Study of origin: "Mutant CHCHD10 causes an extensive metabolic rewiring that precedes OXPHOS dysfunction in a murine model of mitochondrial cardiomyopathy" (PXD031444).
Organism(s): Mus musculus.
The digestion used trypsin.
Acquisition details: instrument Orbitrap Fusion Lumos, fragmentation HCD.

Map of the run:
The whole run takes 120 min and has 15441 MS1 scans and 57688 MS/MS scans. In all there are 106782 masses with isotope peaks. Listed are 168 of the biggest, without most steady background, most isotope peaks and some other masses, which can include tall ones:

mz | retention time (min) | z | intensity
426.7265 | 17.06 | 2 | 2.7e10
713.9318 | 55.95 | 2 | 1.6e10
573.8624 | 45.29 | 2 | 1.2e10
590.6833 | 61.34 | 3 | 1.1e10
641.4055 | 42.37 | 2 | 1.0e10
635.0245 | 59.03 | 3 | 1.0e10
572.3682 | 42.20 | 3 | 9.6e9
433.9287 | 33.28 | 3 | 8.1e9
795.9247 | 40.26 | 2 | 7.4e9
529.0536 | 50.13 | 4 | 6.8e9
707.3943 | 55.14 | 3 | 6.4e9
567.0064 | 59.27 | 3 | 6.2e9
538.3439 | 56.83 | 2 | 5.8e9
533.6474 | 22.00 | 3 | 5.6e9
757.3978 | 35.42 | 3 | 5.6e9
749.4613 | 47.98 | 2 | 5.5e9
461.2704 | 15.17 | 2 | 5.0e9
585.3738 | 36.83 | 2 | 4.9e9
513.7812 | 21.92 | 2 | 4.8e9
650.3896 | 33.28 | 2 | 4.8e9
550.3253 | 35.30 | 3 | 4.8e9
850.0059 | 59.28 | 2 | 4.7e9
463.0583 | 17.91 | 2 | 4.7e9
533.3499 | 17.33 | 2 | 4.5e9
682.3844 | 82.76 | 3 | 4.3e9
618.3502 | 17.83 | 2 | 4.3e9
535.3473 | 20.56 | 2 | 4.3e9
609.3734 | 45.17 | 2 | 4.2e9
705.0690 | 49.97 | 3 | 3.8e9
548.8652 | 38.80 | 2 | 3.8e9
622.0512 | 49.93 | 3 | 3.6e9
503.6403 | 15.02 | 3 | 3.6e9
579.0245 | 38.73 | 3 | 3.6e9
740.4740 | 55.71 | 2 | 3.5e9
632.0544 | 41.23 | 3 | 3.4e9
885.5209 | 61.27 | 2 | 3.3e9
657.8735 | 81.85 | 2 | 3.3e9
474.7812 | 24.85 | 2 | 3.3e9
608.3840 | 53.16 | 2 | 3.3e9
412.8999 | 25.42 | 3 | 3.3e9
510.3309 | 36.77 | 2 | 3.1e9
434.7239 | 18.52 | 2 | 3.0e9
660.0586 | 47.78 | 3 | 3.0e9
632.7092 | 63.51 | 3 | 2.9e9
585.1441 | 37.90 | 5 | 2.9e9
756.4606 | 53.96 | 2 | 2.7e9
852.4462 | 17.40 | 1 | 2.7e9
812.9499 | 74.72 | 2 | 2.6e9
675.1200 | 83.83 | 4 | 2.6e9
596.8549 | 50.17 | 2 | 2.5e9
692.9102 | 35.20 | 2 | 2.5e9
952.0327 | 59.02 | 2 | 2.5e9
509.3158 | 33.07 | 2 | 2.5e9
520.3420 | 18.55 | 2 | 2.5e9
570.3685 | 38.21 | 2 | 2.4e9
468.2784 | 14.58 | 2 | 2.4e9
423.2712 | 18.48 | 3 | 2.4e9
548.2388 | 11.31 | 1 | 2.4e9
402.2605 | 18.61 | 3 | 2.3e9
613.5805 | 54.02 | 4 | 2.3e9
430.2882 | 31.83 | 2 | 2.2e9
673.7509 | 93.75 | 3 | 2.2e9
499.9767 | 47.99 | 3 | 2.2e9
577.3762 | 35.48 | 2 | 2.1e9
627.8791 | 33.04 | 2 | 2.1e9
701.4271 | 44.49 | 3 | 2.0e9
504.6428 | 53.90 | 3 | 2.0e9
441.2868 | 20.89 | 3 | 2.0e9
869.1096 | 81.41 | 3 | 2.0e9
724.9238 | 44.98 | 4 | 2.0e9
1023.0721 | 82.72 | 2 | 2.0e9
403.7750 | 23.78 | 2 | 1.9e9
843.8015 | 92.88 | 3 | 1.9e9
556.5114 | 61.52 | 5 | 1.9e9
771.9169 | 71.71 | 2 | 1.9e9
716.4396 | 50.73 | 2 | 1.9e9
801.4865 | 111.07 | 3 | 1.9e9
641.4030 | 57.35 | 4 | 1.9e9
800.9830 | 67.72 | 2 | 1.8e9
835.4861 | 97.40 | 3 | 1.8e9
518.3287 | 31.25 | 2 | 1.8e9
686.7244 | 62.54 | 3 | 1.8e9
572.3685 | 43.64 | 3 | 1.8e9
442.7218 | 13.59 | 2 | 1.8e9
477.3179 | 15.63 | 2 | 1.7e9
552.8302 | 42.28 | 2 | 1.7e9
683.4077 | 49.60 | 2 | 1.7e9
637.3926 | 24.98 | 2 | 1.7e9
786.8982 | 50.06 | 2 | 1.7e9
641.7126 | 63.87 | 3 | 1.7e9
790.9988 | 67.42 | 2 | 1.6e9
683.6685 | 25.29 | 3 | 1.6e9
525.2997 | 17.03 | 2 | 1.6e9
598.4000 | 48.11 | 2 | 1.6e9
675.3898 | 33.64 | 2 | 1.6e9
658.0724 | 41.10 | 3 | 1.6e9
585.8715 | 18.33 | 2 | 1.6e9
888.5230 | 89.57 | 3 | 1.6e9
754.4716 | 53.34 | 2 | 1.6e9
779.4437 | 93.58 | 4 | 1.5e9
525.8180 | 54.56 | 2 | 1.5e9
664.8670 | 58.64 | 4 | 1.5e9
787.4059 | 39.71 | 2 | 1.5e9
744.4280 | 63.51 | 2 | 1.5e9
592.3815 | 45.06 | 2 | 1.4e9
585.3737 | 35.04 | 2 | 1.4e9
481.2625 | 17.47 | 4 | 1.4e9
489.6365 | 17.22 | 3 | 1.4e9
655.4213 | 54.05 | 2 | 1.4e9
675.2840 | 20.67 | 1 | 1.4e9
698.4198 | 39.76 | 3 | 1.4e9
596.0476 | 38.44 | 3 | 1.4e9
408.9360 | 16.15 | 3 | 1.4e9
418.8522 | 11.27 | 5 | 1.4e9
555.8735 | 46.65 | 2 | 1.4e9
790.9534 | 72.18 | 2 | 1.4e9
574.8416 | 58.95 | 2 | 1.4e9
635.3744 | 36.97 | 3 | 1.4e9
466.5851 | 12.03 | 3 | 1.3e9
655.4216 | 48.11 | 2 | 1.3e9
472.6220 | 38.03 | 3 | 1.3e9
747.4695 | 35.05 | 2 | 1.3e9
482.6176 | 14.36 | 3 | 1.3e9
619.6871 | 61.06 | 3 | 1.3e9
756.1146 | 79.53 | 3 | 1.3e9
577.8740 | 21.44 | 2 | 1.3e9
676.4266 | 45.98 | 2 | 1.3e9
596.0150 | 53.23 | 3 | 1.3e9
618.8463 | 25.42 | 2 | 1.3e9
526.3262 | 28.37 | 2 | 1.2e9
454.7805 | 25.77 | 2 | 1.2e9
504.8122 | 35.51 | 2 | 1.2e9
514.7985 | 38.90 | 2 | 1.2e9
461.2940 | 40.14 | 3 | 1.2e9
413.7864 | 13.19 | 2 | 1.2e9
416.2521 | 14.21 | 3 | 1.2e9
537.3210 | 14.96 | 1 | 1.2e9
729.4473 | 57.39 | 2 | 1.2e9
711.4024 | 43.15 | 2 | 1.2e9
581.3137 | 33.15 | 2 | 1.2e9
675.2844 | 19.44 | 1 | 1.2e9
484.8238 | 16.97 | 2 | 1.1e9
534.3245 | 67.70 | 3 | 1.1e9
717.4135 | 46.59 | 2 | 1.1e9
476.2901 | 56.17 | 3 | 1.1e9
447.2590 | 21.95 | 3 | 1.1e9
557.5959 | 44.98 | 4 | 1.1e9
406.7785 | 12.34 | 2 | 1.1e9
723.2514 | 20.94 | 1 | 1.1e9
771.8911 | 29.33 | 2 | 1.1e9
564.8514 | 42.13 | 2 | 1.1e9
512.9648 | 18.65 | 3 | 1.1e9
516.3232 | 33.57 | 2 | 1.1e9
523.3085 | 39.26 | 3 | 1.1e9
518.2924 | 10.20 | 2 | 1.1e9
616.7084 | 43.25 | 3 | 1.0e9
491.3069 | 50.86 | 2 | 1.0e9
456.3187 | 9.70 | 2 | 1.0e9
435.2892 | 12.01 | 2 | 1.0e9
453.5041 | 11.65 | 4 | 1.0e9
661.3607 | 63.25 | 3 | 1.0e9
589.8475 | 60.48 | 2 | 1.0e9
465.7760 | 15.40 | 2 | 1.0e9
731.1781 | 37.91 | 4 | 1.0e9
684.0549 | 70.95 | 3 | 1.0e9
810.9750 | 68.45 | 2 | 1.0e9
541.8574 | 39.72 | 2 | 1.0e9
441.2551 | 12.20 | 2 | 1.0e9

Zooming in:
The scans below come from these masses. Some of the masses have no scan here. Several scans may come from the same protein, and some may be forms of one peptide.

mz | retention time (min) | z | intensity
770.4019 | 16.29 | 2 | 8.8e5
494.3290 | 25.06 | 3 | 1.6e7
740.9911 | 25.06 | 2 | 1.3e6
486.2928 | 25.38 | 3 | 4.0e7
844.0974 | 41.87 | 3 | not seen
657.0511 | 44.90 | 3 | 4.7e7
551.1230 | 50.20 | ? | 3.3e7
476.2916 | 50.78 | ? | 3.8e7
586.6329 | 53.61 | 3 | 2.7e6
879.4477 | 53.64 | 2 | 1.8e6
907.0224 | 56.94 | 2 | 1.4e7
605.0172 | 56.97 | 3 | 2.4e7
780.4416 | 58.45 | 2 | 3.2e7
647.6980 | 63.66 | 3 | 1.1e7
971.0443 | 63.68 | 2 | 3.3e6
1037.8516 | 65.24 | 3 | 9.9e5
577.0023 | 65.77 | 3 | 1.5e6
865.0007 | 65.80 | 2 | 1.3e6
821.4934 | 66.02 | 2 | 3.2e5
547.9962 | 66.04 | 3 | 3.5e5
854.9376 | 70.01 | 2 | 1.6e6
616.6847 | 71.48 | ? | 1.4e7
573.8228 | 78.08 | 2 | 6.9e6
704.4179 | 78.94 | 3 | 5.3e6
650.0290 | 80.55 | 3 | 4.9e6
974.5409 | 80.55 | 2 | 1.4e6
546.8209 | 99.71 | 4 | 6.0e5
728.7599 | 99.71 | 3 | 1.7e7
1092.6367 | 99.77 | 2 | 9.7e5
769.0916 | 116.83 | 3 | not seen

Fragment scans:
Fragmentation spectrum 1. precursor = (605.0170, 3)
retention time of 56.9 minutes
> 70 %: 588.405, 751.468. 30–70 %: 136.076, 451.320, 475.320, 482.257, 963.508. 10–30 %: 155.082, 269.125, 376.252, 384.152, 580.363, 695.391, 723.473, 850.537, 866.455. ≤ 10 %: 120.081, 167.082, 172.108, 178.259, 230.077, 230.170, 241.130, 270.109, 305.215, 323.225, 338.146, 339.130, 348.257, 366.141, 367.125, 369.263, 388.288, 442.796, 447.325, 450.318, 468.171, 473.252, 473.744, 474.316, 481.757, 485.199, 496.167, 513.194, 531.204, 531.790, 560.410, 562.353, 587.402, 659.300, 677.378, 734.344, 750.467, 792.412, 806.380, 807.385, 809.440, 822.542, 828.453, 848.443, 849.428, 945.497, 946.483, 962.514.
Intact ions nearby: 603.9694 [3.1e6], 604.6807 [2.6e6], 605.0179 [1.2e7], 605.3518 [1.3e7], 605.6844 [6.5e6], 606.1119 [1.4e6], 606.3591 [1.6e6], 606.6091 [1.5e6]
Annotated peaks: imm. Y at 136.076, internal-PG at 155.082, internal-ND at 230.077, internal-PGN at 269.125, tag ion at 305.215, a1 at 348.257, b1 at 376.252, internal-PGND at 384.152, a2 at 447.325, y1 at 451.320, y6-H2O++ at 473.252, y6-NH3++ at 473.744, b2 at 475.320, y6++ at 482.257, internal-PGNDE at 513.194, y7++ at 531.790, a3 at 560.410, y2-H2O at 562.353, y2 at 580.363, b3 at 588.405, y3-H2O at 677.378, y3 at 695.391, a4 at 723.473, b4 at 751.468, y4-NH3 at 792.412, y4 at 809.440, a5 at 822.542, y5-H2O at 848.443, y5-NH3 at 849.428, b5 at 850.537, y5 at 866.455, y6-H2O at 945.497, y6-NH3 at 946.483, y6 at 963.508
First choice: (tmtpro)-AVLYVPGNDEK(tmtpro)
Certainty: near certain, 99%
Competing matches: none found
From: Citramalyl-CoA lyase, mitochondrial (Clybl, Q8R4N0)

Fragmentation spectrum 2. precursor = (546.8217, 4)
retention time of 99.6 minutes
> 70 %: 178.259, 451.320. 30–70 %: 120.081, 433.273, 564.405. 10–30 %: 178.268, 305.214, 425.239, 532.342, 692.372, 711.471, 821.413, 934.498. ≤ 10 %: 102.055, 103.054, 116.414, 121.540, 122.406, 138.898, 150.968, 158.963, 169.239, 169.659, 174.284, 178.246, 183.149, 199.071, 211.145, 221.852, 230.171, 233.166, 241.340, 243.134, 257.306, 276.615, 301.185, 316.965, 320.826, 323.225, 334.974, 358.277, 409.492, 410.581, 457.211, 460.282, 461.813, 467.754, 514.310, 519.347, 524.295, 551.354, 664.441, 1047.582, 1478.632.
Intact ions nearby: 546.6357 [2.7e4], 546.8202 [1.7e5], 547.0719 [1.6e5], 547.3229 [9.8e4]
Annotated peaks: imm. E at 102.055, imm. F at 120.081, internal-PL-CO at 183.149, internal-PL at 211.145, internal-EI at 243.134, tag ion at 305.214, b1 at 433.273, y1 at 451.320, b2 at 532.342, y2 at 564.405, b3 at 692.372, y3 at 711.471, b4 at 821.413, b5 at 934.498, b6 at 1047.582
First choice: (tmtpro)-QVC(cam)EIIESPLFLK(tmtpro)
Certainty: near certain, 99%
Competing matches: none found
From: COP9 signalosome complex subunit 6 (Cops6, O88545)

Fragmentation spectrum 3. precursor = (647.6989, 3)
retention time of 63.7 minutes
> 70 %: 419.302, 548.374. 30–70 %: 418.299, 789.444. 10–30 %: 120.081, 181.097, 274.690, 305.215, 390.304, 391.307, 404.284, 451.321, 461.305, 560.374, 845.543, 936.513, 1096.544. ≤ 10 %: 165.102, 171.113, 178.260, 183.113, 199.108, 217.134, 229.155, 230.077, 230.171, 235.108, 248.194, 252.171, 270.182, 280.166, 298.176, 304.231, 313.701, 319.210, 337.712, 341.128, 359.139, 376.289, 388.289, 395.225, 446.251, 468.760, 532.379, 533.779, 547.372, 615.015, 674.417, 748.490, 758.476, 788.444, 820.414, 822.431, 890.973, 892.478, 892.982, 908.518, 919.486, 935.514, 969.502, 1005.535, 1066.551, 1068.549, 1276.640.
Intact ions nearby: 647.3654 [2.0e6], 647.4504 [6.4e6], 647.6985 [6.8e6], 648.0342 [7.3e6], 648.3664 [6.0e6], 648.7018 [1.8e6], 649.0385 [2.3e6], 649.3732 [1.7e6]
Annotated peaks: imm. F at 120.081, internal-PT-CO at 171.113, internal-PT-H2O at 181.097, internal-PT at 199.108, internal-ND at 230.077, y2++ at 274.690, internal-PTV-H2O at 280.166, internal-PTV at 298.176, tag ion at 305.215, internal-C(cam)PT-H2O at 341.128, internal-C(cam)PT at 359.139, a1 at 376.289, b1 at 404.284, y1 at 451.321, b2 at 461.305, a3 at 532.379, y2 at 548.374, b3 at 560.374, b4 at 674.417, y4 at 748.490, b5 at 789.444, y5 at 845.543, a6 at 908.518, b6-NH3 at 919.486, b6 at 936.513, a7 at 1068.549, b7 at 1096.544, b9-H2O at 1276.640
First choice: (tmtpro)-VGVNDFC(cam)PTVPK(tmtpro)
Certainty: near certain, 99%
Competing matches: none found
From: Asporin (Aspn, Q99MQ4)

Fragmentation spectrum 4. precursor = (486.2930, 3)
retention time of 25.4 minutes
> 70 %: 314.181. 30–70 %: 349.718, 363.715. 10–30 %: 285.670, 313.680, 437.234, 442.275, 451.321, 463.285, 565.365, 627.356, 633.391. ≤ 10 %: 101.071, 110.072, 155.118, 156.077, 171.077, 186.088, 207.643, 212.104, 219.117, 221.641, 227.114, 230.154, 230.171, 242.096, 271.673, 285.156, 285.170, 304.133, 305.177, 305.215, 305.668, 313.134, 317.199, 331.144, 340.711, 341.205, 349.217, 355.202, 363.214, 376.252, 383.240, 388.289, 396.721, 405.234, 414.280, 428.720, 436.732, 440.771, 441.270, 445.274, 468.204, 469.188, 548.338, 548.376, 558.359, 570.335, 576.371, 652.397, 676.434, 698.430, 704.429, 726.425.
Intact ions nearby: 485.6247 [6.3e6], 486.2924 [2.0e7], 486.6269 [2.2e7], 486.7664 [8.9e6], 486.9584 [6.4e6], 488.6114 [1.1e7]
Annotated peaks: tag ion at 305.215, b1 at 376.252, b2-H2O at 445.274, y1 at 451.321, b2 at 463.285, y2-NH3 at 548.338, a3 at 548.376, b3-H2O at 558.359, y2 at 565.365, b3 at 576.371, b4 at 633.391, y3 at 652.397, a5 at 676.434, b5 at 704.429
First choice: (tmtpro)-ASIGATSNK(tmtpro)
Certainty: near certain, 99%
Competing matches: none found
From: Citramalyl-CoA lyase, mitochondrial (Clybl, Q8R4N0)

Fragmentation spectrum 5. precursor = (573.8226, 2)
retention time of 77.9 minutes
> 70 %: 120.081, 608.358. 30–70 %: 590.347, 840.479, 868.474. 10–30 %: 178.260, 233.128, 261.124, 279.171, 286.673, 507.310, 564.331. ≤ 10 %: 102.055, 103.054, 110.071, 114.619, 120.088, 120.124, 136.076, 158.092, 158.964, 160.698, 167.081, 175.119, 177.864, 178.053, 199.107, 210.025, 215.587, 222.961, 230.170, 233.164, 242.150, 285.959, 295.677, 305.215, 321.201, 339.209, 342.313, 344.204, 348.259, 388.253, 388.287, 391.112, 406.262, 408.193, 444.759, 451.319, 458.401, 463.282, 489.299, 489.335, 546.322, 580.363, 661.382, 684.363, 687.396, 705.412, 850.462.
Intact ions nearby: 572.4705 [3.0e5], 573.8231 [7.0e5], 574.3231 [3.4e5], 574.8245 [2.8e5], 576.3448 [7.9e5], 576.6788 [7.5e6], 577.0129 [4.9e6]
Annotated peaks: imm. F at 120.081, imm. Y at 136.076, internal-TP at 199.107, internal-PY-CO at 233.128, internal-PY at 261.124, y2 at 279.171, tag ion at 305.215, b1 at 406.262, internal-PYF at 408.193, b2-H2O at 489.299, b2 at 507.310, a3 at 580.363, b3-H2O at 590.347, b3 at 608.358, b4-H2O at 687.396, b4 at 705.412, a5 at 840.479, b5-H2O at 850.462, b5 at 868.474
First choice: (tmtpro)-TTTPYFL
Certainty: near certain, 98%
Competing matches: none found
From: Serine/threonine-protein phosphatase 6 catalytic subunit (Ppp6c, Q9CQR6)

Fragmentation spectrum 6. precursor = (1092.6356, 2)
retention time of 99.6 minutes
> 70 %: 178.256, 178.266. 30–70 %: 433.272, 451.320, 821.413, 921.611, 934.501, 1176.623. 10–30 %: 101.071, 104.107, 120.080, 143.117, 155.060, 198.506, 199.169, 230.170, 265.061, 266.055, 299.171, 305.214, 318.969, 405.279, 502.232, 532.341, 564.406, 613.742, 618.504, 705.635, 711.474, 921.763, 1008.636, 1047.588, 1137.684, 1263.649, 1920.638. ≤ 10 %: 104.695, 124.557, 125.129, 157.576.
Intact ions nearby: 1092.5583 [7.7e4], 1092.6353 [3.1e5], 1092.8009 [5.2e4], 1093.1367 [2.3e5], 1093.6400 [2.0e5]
The same neutral mass as scan 2, at another charge and at about the same time. Shared peaks include scan 2's b1, b2, b4, b5, b6, y1, y2 and y3.
Annotated peaks: imm. Q at 101.071, imm. F at 120.080, tag ion at 305.214, a1 at 405.279, b1 at 433.272, y1 at 451.320, internal-VC(cam)EI at 502.232, b2 at 532.341, y2 at 564.406, y3 at 711.474, b4 at 821.413, y5 at 921.611, b5 at 934.501, y6 at 1008.636, b6 at 1047.588, y7 at 1137.684, b7 at 1176.623, b8 at 1263.649
First choice: (tmtpro)-QVC(cam)EIIESPLFLK(tmtpro)
Certainty: near certain, 99%
Competing matches: none found
From: COP9 signalosome complex subunit 6 (Cops6, O88545)

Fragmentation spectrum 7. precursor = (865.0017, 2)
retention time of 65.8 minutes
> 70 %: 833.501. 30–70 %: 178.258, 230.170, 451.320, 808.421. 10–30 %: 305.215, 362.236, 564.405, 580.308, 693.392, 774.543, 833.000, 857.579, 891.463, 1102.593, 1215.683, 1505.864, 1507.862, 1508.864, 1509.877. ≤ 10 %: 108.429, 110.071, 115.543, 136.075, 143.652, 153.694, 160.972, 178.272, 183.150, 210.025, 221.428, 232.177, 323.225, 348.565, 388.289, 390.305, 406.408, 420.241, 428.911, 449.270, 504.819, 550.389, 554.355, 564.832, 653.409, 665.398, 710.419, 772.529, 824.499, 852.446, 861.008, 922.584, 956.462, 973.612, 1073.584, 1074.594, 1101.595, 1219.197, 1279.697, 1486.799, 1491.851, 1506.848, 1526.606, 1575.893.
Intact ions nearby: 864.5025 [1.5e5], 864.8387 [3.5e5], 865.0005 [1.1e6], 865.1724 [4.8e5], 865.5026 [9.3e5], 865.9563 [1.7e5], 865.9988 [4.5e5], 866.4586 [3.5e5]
Annotated peaks: tag ion at 305.215, b1 at 362.236, b2 at 449.270, y1 at 451.320, y2 at 564.405, b3 at 580.308, a4 at 665.398, b4 at 693.392, y4 at 774.543, b5 at 808.421, prec-CH4SO++ at 833.000, y5-CH4SO at 857.579, b6-CH4SO at 891.463, b8-CH4SO at 1101.595
First choice: (tmtpro)-GSMIDM(ox)PLLK(tmtpro)
Certainty: near certain, 99%
Competing matches: none found
From: Citramalyl-CoA lyase, mitochondrial (Clybl, Q8R4N0)

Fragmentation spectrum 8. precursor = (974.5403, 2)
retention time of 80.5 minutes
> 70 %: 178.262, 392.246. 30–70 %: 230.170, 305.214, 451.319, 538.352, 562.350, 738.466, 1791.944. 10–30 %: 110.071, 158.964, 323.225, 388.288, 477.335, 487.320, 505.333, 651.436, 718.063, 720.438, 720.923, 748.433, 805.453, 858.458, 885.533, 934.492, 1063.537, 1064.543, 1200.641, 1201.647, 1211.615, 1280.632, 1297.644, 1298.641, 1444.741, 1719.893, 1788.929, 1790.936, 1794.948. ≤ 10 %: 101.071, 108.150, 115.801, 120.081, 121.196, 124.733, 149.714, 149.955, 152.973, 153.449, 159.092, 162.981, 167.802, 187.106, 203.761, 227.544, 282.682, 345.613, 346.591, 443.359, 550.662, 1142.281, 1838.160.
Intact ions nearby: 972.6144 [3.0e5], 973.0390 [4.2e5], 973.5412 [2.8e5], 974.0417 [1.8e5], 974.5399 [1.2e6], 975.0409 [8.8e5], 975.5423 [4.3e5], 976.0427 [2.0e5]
Annotated peaks: imm. F at 120.081, imm. W at 159.092, tag ion at 305.214, b1 at 392.246, y1 at 451.319, a2 at 477.335, b2-H2O at 487.320, b2 at 505.333, y2 at 538.352, b3 at 562.350, y3 at 651.436, a4 at 720.438, y4 at 738.466, b4 at 748.433, b5 at 805.453, y5 at 885.533, b6 at 934.492, b7 at 1063.537, b7 M+1 at 1064.543, y8 at 1200.641, b9 at 1297.644, b9 M+1 at 1298.641
First choice: (tmtpro)-SIGWGEEFSLSK(tmtpro)
Certainty: near certain, 99%
Competing matches: none found
From: Protein archease (Zbtb8os, Q505B7)

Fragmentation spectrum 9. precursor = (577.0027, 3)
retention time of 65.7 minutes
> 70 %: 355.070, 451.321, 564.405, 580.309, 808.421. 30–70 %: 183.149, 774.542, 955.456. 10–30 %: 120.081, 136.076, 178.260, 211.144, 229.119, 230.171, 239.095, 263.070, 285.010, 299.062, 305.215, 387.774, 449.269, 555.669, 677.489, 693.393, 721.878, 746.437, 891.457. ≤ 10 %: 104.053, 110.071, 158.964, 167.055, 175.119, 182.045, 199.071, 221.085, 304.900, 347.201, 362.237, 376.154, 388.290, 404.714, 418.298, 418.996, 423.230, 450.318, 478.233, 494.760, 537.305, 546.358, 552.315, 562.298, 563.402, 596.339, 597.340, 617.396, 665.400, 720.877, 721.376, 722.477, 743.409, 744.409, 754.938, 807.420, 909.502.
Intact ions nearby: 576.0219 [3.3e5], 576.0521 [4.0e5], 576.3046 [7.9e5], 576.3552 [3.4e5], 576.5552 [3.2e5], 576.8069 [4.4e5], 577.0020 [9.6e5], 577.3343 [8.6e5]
Same neutral mass as scan 7, in a different charge state and at about the same time. Recurring here: scan 7's b1, b2, b3, b4, b5, y1, y2 and y4.
Annotated peaks: imm. M at 104.053, internal-PL-CO at 183.149, internal-PL at 211.144, internal-ID at 229.119, internal-DM(ox) at 263.070, tag ion at 305.215, b1 at 362.237, internal-IDM(ox) at 376.154, y4++ at 387.774, b2 at 449.269, y1 at 451.321, a3 at 552.315, prec-CH4SO+++ at 555.669, b3-H2O at 562.298, y2 at 564.405, b3 at 580.309, a4 at 665.400, y3 at 677.489, b4 at 693.393, y4 at 774.542, b5 at 808.421, b6-CH4SO at 891.457, b6 at 955.456
First choice: (tmtpro)-GSMIDM(ox)PLLK(tmtpro)
Certainty: near certain, 99%
Competing matches: none found
From: Citramalyl-CoA lyase, mitochondrial (Clybl, Q8R4N0)

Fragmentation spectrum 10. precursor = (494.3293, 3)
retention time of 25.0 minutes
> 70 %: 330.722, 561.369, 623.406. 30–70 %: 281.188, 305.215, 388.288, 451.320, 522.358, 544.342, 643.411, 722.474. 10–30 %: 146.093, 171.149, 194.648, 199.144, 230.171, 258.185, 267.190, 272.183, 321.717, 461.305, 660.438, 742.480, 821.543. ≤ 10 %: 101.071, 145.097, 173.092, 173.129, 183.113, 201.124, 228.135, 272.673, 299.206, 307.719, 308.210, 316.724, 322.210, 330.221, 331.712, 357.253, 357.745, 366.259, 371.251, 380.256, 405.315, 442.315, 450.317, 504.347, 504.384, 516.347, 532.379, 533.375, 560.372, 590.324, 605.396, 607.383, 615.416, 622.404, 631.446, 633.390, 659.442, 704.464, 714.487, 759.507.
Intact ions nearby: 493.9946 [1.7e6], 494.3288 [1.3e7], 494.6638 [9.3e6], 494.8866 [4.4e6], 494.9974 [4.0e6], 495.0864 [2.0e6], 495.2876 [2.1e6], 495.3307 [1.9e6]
Annotated peaks: a1 at 101.071, internal-TA-CO at 145.097, internal-VV-CO at 171.149, internal-TA at 173.092, internal-VT-CO at 173.129, internal-VT-H2O at 183.113, internal-VV at 199.144, internal-VT at 201.124, b2-H2O++ at 272.183, b2-NH3++ at 272.673, b2++ at 281.188, tag ion at 305.215, b3-H2O++ at 321.717, b3-NH3++ at 322.210, b3++ at 330.722, b4-H2O++ at 371.251, b4++ at 380.256, y1 at 451.320, y2-H2O at 504.347, internal-K(tmtpro)V-CO at 504.384, y2 at 522.358, internal-K(tmtpro)V at 532.379, a2 at 533.375, b2-NH3 at 544.342, b2 at 561.369, y3-H2O at 605.396, y3 at 623.406, internal-K(tmtpro)VV at 631.446, b3-NH3 at 643.411, b3 at 660.438, y4-H2O at 704.464, y4 at 722.474, b4-NH3 at 742.480, b4 at 759.507, y5 at 821.543
First choice: QK(tmtpro)VVVTAK(tmtpro)
Certainty: near certain, 99%
Competing matches: none found
From: Citramalyl-CoA lyase, mitochondrial (Clybl, Q8R4N0)

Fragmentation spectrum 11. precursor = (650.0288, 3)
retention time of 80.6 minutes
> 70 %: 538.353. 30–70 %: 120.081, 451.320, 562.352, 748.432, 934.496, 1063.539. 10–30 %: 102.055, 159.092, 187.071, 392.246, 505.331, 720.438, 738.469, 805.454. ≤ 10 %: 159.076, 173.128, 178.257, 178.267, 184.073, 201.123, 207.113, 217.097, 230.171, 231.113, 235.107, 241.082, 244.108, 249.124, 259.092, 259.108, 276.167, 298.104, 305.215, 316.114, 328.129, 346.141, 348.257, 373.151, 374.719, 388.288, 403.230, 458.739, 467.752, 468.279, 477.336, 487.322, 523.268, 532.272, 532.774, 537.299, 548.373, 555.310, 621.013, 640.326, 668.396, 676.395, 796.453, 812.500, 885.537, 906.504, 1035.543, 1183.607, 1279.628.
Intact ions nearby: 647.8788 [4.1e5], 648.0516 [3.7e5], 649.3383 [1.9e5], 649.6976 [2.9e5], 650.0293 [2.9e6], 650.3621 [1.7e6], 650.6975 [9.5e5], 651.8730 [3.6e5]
Same neutral mass as scan 8, in a different charge state and at about the same time. Recurring here: scan 8's b4, b5, b6, b7, y1, y2, y4 and y5.
Annotated peaks: imm. E at 102.055, imm. F at 120.081, internal-GE-CO at 159.076, imm. W at 159.092, internal-SL-CO at 173.128, internal-GE at 187.071, internal-SL at 201.123, internal-FS-CO at 207.113, internal-FS-H2O at 217.097, internal-FS at 235.107, internal-EE-H2O at 241.082, internal-GW at 244.108, internal-EE at 259.092, internal-GEE-H2O at 298.104, tag ion at 305.215, internal-GEE at 316.114, internal-WGE at 373.151, b1 at 392.246, y1 at 451.320, a2 at 477.336, b2-H2O at 487.322, b2 at 505.331, y2 at 538.353, b3 at 562.352, a4 at 720.438, y4 at 738.469, b4 at 748.432, b5 at 805.454, y5 at 885.537, a6 at 906.504, b6 at 934.496, a7 at 1035.543, b7 at 1063.539, b9-H2O at 1279.628
First choice: (tmtpro)-SIGWGEEFSLSK(tmtpro)
Certainty: near certain, 99%
Competing matches: none found
From: Protein archease (Zbtb8os, Q505B7)

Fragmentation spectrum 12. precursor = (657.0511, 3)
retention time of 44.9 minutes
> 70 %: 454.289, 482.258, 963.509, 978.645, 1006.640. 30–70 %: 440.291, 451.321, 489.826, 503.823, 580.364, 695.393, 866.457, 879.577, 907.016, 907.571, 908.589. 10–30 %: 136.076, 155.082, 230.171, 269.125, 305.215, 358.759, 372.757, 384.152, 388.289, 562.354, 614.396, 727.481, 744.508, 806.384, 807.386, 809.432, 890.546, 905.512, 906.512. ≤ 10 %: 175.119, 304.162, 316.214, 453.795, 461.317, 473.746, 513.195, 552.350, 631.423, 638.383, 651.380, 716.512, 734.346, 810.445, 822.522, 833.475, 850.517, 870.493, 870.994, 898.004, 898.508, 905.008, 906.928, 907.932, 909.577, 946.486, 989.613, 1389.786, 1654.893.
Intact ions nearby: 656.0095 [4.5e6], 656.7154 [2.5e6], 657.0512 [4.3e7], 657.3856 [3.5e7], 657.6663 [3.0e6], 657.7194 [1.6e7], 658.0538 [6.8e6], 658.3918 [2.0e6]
Against scan 1, the neutral mass is about 156.10 Da heavier. The peaks in common include scan 1's y1, y2, y3, y4, y5, y6 and y6++. Shifted by that mass: that scan's b2 to 631.423 (b3 here), b3 to 744.508 (b4 here), b4 to 907.571 (b5 here), b5 to 1006.640 (b6 here).
Annotated peaks: imm. Y at 136.076, internal-PG at 155.082, internal-PGN at 269.125, tag ion at 305.215, b3++ at 316.214, b4++ at 372.757, internal-PGND at 384.152, y1 at 451.321, b5++ at 454.289, b1 at 461.317, y6-NH3++ at 473.746, y6++ at 482.258, b6++ at 503.823, internal-PGNDE at 513.195, b7++ at 552.350, y2-H2O at 562.354, y2 at 580.364, b3-NH3 at 614.396, b3 at 631.423, prec-NH3+++ at 651.380, y3 at 695.393, a4 at 716.512, b4-NH3 at 727.481, b4 at 744.508, y4 at 809.432, y5 at 866.457, a5 at 879.577, b5-NH3 at 890.546, b5 at 907.571, y6-NH3 at 946.486, y6 at 963.509, a6 at 978.645, b6-NH3 at 989.613, b6 at 1006.640, b10 at 1389.786
First choice: (tmtpro)-RAVLYVPGNDEK(tmtpro)
Certainty: near certain, 99%
Competing matches: none found
From: Citramalyl-CoA lyase, mitochondrial (Clybl, Q8R4N0)

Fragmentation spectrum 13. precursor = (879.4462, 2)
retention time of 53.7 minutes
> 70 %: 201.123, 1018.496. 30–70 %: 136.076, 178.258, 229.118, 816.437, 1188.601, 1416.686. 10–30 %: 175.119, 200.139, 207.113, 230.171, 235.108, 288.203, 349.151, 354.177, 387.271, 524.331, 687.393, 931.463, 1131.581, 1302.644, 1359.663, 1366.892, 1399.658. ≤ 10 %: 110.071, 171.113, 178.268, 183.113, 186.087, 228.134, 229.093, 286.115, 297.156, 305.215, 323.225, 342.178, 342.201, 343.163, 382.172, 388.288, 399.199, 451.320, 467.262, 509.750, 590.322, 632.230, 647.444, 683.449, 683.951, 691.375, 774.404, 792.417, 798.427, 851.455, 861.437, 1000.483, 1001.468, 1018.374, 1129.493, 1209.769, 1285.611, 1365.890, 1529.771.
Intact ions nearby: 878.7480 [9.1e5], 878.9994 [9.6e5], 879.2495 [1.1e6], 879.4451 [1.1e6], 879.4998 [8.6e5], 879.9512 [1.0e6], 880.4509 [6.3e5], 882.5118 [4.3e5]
Annotated peaks: imm. H at 110.071, imm. Y at 136.076, internal-LG at 171.113, y1 at 175.119, a2 at 201.123, internal-LGG at 228.134, internal-GGN at 229.093, b2 at 229.118, internal-GGNG at 286.115, y2 at 288.203, internal-LGGN at 342.178, b3 at 342.201, y3 at 387.271, y8++ at 509.750, y4 at 524.331, y5 at 687.393, y6-H2O at 798.427, y6 at 816.437, y7 at 931.463, y8-H2O at 1000.483, y8-NH3 at 1001.468, y8 at 1018.496, y9 at 1131.581, y10 at 1188.601, y11-NH3 at 1285.611, y11 at 1302.644, y12 at 1359.663, y13-NH3 at 1399.658, y13 at 1416.686, y14 at 1529.771
First choice: DILGGNGISDEYHVIR
Certainty: near certain, 99%
Competing matches: none found
From: Glutaryl-CoA dehydrogenase, mitochondrial (Gcdh, Q60759)

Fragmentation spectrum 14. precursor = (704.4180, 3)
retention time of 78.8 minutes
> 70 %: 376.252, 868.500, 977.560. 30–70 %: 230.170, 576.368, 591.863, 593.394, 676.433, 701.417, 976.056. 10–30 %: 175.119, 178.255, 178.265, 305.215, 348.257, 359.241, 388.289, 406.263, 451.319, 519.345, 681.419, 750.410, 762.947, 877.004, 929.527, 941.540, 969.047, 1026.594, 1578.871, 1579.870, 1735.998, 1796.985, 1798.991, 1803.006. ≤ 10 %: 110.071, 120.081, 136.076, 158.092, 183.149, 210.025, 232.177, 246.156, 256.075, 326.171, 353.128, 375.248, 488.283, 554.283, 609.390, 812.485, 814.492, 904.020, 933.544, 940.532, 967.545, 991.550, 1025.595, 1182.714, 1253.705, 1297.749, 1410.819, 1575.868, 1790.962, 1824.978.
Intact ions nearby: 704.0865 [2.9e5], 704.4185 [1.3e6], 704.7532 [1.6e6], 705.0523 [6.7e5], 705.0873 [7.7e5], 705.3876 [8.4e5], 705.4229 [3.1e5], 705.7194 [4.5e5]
Annotated peaks: imm. Y at 136.076, y1-NH3 at 158.092, y1 at 175.119, y2 at 246.156, tag ion at 305.215, internal-PLD at 326.171, a1 at 348.257, y3 at 359.241, b1 at 376.252, y4 at 488.283, internal-PLDLD at 554.283, y7++ at 591.863, b7++ at 681.419, b4 at 701.417, y6 at 750.410, b8++ at 762.947, b9++ at 812.485, b5 at 814.492, y12++ at 868.500, b10++ at 877.004, b6 at 929.527, b11++ at 933.544, y7 at 1182.714, y8 at 1297.749, y9 at 1410.819, y12 at 1735.998
First choice: (tmtpro)-APLDLDK(tmtpro)YVEIAR
Certainty: near certain, 99%
Competing matches: none found
From: Serine/threonine-protein phosphatase 6 catalytic subunit (Ppp6c, Q9CQR6)

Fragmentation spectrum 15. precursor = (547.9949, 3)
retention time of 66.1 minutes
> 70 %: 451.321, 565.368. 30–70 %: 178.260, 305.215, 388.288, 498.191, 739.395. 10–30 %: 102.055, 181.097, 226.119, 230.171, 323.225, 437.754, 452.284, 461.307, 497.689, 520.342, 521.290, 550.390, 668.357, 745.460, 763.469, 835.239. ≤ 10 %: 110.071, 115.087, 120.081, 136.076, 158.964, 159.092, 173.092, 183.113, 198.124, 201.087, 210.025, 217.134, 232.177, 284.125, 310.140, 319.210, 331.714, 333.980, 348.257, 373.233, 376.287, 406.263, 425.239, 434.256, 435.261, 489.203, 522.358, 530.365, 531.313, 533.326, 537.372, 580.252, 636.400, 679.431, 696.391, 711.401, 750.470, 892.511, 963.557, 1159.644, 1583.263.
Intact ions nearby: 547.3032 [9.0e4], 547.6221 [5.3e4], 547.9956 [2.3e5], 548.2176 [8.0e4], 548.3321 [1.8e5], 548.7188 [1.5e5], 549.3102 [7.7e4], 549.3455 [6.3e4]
Annotated peaks: imm. E at 102.055, imm. F at 120.081, tag ion at 305.215, y1 at 451.321, b1 at 452.284, a2 at 537.372, y2 at 550.390, b2 at 565.368, y3 at 679.431, b4-H2O at 745.460, y4 at 750.470, b4 at 763.469, b5 at 892.511, b6 at 963.557
First choice: (tmtpro)-FLPTEAEVK(tmtpro)
Certainty: near certain, 99%
Competing matches: none found
From: Formin-like protein 3 (Fmnl3, Q6ZPF4)

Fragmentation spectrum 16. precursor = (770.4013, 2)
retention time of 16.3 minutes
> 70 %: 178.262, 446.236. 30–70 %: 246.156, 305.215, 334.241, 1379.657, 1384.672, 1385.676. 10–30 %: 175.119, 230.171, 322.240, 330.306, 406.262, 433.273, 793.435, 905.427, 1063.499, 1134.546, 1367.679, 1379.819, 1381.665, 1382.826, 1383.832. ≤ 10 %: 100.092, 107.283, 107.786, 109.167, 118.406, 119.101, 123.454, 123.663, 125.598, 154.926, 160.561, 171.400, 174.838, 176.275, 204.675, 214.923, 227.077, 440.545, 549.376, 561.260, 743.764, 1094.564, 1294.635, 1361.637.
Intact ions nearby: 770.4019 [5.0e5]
Annotated peaks: y1 at 175.119, y2 at 246.156, tag ion at 305.215, b1 at 406.262, y4 at 446.236, y5 at 561.260, b6 at 793.435, y9 at 905.427, y11 at 1063.499, b9 at 1094.564, y12 at 1134.546, b11 at 1294.635
First choice: (tmtpro)-TASAGTVSDAEAR
Certainty: near certain, 99%
Competing matches: none found
From: Ras association (RalGDS/AF-6) and pleckstrin homology domains 1 (Raph1, F2Z3U3)

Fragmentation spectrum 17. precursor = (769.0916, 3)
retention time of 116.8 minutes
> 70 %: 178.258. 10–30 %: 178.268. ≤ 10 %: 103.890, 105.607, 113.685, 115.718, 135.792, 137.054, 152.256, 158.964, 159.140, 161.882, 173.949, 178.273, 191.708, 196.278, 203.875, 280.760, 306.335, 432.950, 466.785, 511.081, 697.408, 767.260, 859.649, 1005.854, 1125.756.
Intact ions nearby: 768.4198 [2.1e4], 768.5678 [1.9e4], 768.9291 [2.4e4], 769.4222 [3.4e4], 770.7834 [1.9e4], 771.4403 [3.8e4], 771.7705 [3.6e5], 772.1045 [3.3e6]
Annotated peaks: no assignments
First choice: unassigned

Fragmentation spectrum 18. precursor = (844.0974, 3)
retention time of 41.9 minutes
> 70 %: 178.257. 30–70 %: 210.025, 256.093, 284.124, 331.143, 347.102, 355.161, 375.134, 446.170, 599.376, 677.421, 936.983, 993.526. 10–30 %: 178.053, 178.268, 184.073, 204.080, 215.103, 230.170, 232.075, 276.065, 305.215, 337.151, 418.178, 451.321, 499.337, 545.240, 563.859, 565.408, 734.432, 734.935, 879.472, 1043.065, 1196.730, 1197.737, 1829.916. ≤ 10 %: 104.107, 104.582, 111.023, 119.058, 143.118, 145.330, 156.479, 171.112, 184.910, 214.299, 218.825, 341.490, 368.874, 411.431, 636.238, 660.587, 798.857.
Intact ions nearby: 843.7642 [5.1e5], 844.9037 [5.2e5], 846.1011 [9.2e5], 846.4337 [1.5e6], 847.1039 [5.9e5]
Annotated peaks: internal-AV-CO at 143.118, internal-AV at 171.112, internal-C(cam)A-CO at 204.080, b2 at 215.103, internal-C(cam)A at 232.075, internal-DC(cam) at 276.065, tag ion at 305.215, internal-C(cam)AV at 331.143, internal-DC(cam)A at 347.102, b3 at 375.134, a4 at 418.178, b4 at 446.170, y1 at 451.321, y3++ at 499.337, b5 at 545.240, y4++ at 563.859, y5++ at 599.376, y7++ at 677.421, y8++ at 734.935, y10++ at 879.472, y11++ at 936.983, y12++ at 993.526, y13++ at 1043.065, y5 at 1197.737
First choice: VDC(cam)AVLDC(cam)EDGVAENK(tmtpro)K(tmtpro)
Certainty: near certain, 99%
Competing matches: none found
From: Citramalyl-CoA lyase, mitochondrial (Clybl, Q8R4N0)

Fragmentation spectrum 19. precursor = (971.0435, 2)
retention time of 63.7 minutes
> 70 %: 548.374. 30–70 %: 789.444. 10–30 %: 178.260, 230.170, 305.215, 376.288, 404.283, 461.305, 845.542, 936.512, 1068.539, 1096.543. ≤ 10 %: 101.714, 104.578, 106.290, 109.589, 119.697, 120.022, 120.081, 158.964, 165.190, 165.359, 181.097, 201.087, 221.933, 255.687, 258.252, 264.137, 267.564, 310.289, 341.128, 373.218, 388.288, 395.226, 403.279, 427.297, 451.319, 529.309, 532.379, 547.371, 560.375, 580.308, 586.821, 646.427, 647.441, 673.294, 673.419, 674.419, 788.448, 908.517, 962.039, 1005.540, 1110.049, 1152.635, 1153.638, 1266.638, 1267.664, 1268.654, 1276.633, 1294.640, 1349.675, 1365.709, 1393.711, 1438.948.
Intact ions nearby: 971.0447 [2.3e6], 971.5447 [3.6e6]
Same neutral mass as scan 3, in a different charge state and at about the same time. The peaks in common include scan 3's b3, b4, b5, b6, b7, y1, y2 and y5.
Annotated peaks: imm. F at 120.081, tag ion at 305.215, a1 at 376.288, b1 at 404.283, y1 at 451.319, b2 at 461.305, a3 at 532.379, y2 at 548.374, b3 at 560.375, y3 at 647.441, b4 at 674.419, b5 at 789.444, y5 at 845.542, a6 at 908.517, b6 at 936.512, prec-H2O++ at 962.039, b7 at 1096.543, y7 at 1152.635, y8 at 1267.664, b9-H2O at 1276.633, b9 at 1294.640, a10 at 1365.709, b10 at 1393.711
First choice: (tmtpro)-VGVNDFC(cam)PTVPK(tmtpro)
Certainty: near certain, 99%
Competing matches: none found
From: Asporin (Aspn, Q99MQ4)

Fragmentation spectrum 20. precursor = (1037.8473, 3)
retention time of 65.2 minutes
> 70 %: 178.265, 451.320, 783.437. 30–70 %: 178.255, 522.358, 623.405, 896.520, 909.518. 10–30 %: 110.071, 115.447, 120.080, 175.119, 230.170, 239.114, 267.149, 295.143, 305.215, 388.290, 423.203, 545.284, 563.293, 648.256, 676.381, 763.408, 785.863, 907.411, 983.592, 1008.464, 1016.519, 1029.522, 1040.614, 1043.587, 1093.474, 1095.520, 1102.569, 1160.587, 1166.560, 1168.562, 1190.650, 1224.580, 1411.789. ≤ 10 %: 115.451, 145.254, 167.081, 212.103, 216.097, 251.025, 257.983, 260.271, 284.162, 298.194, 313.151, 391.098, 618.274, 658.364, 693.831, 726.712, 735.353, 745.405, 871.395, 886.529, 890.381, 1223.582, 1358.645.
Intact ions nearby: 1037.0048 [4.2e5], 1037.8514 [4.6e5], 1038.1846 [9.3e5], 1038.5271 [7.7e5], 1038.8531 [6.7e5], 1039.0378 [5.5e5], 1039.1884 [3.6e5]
Annotated peaks: imm. H at 110.071, imm. F at 120.080, internal-PN at 212.103, internal-NT at 216.097, b2 at 239.114, internal-FF-CO at 267.149, internal-FF at 295.143, tag ion at 305.215, internal-PNT at 313.151, internal-QFF at 423.203, y1 at 451.320, y2 at 522.358, b6-H2O at 545.284, b6 at 563.293, y3 at 623.405, b7-H2O at 658.364, b7 at 676.381, b8-H2O at 745.405, b8 at 763.408, y4 at 783.437, y5 at 896.520, prec-CH4SO+++ at 1016.519, y6 at 1043.587, b11 at 1095.520, b12-CH4SO at 1102.569, b12 at 1166.560, y7 at 1190.650, b13 at 1223.582, b13 M+1 at 1224.580
First choice: HTGPGILSM(ox)ANAGPNTNGSQFFIC(cam)TAK(tmtpro)
Certainty: near certain, 99%
Competing matches: none found
From: Peptidyl-prolyl cis-trans isomerase A (Ppia, P17742)

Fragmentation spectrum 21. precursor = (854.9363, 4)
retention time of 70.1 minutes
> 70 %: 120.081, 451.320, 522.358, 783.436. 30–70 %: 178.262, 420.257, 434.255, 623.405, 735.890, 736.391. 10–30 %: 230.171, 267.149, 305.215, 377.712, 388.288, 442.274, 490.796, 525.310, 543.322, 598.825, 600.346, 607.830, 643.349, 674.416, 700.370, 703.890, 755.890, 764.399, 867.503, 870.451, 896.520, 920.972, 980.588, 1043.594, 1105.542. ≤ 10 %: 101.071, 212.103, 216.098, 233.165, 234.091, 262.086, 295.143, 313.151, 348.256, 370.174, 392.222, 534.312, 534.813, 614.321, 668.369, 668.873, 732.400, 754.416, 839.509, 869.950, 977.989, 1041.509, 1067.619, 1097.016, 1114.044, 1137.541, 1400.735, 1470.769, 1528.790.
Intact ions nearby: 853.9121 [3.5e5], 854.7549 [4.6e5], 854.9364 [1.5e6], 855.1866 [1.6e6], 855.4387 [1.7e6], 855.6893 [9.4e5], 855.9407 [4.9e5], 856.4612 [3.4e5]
Compared with scan 20, this peptide measures about 305.20 Da heavier. The peaks in common include that scan's y1, y2, y3, y4, y5 and y6.
Annotated peaks: imm. Q at 101.071, imm. F at 120.081, internal-PN at 212.103, internal-NT at 216.098, internal-C(cam)T-CO at 234.091, internal-C(cam)T at 262.086, internal-FF-CO at 267.149, internal-FF at 295.143, tag ion at 305.215, internal-PNT at 313.151, internal-GPNT at 370.174, b5++ at 377.712, y4++ at 392.222, b6++ at 434.255, b1 at 442.274, y1 at 451.320, b7++ at 490.796, y2 at 522.358, b2-H2O at 525.310, b8++ at 534.312, b8++ M+1 at 534.813, b2 at 543.322, b9-H2O++ at 598.825, b3 at 600.346, b9++ at 607.830, y3 at 623.405, b10++ at 643.349, b11++ at 700.370, b12++ at 735.890, b12++ M+1 at 736.391, b5 at 754.416, b13-NH3++ at 755.890, b13++ at 764.399, y4 at 783.436, a6 at 839.509, b6 at 867.503, b15++ at 869.950, b15++ M+1 at 870.451, y5 at 896.520, b17++ at 977.989, b7 at 980.588, y6 at 1043.594, b8 at 1067.619, b20++ at 1114.044, b12 at 1470.769
First choice: (tmtpro)-HTGPGILSM(ox)ANAGPNTN(deam)GSQFFIC(cam)TAK(tmtpro)
Certainty: likely, 75%
Competing matches: (tmtpro)-HTGPGILSM(ox)ANAGPN(deam)TNGSQFFIC(cam)TAK(tmtpro) - long shot, 20%
From: Peptidyl-prolyl cis-trans isomerase A (Ppia, P17742)

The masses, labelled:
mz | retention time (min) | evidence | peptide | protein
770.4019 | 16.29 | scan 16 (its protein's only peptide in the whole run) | (tmtpro)-TASAGTVSDAEAR | Raph1 (rests on one peptide)
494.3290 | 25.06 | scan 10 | QK(tmtpro)VVVTAK(tmtpro) | Clybl
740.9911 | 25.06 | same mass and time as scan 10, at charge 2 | QK(tmtpro)VVVTAK(tmtpro) | Clybl
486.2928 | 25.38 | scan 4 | (tmtpro)-ASIGATSNK(tmtpro) | Clybl
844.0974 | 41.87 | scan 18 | VDC(cam)AVLDC(cam)EDGVAENK(tmtpro)K(tmtpro) | Clybl
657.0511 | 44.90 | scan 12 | (tmtpro)-RAVLYVPGNDEK(tmtpro) | Clybl
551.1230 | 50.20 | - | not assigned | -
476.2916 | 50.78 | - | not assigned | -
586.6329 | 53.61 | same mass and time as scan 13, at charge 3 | DILGGNGISDEYHVIR | Gcdh
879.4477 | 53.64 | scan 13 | DILGGNGISDEYHVIR | Gcdh
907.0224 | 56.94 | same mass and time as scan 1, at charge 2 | (tmtpro)-AVLYVPGNDEK(tmtpro) | Clybl
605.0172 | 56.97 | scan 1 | (tmtpro)-AVLYVPGNDEK(tmtpro) | Clybl
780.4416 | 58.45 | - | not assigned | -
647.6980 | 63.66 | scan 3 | (tmtpro)-VGVNDFC(cam)PTVPK(tmtpro) | Aspn
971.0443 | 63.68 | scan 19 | (tmtpro)-VGVNDFC(cam)PTVPK(tmtpro) | Aspn
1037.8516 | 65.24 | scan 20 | HTGPGILSM(ox)ANAGPNTNGSQFFIC(cam)TAK(tmtpro) | Ppia
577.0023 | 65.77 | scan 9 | (tmtpro)-GSMIDM(ox)PLLK(tmtpro) | Clybl
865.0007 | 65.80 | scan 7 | (tmtpro)-GSMIDM(ox)PLLK(tmtpro) | Clybl
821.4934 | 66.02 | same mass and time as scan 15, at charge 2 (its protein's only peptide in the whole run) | (tmtpro)-FLPTEAEVK(tmtpro) | Fmnl3 (rests on one peptide)
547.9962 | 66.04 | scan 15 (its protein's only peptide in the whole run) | (tmtpro)-FLPTEAEVK(tmtpro) | Fmnl3 (rests on one peptide)
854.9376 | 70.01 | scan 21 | (tmtpro)-HTGPGILSM(ox)ANAGPNTN(deam)GSQFFIC(cam)TAK(tmtpro) (site uncertain) | Ppia
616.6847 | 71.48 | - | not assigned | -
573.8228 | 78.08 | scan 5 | (tmtpro)-TTTPYFL | Ppp6c
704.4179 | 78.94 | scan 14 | (tmtpro)-APLDLDK(tmtpro)YVEIAR | Ppp6c
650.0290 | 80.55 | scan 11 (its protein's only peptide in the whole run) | (tmtpro)-SIGWGEEFSLSK(tmtpro) | Zbtb8os (rests on one peptide)
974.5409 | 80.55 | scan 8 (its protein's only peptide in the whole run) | (tmtpro)-SIGWGEEFSLSK(tmtpro) | Zbtb8os (rests on one peptide)
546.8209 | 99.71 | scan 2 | (tmtpro)-QVC(cam)EIIESPLFLK(tmtpro) | Cops6
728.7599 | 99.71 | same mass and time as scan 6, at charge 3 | (tmtpro)-QVC(cam)EIIESPLFLK(tmtpro) | Cops6
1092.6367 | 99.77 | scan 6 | (tmtpro)-QVC(cam)EIIESPLFLK(tmtpro) | Cops6
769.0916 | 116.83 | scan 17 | not assigned | -

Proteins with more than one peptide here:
- Scans 1, 4, 7, 9, 10, 12 and 18: 6 peptides of Citramalyl-CoA lyase, mitochondrial (Clybl, Q8R4N0). These scans cover residues 44-55, 65-81, 207-215, 225-232 and 314-323 of its 338 residues.
- Scans 5 and 14: 2 peptides of Serine/threonine-protein phosphatase 6 catalytic subunit (Ppp6c, Q9CQR6). These scans cover residues 2-14 and 299-305 of its 305 residues.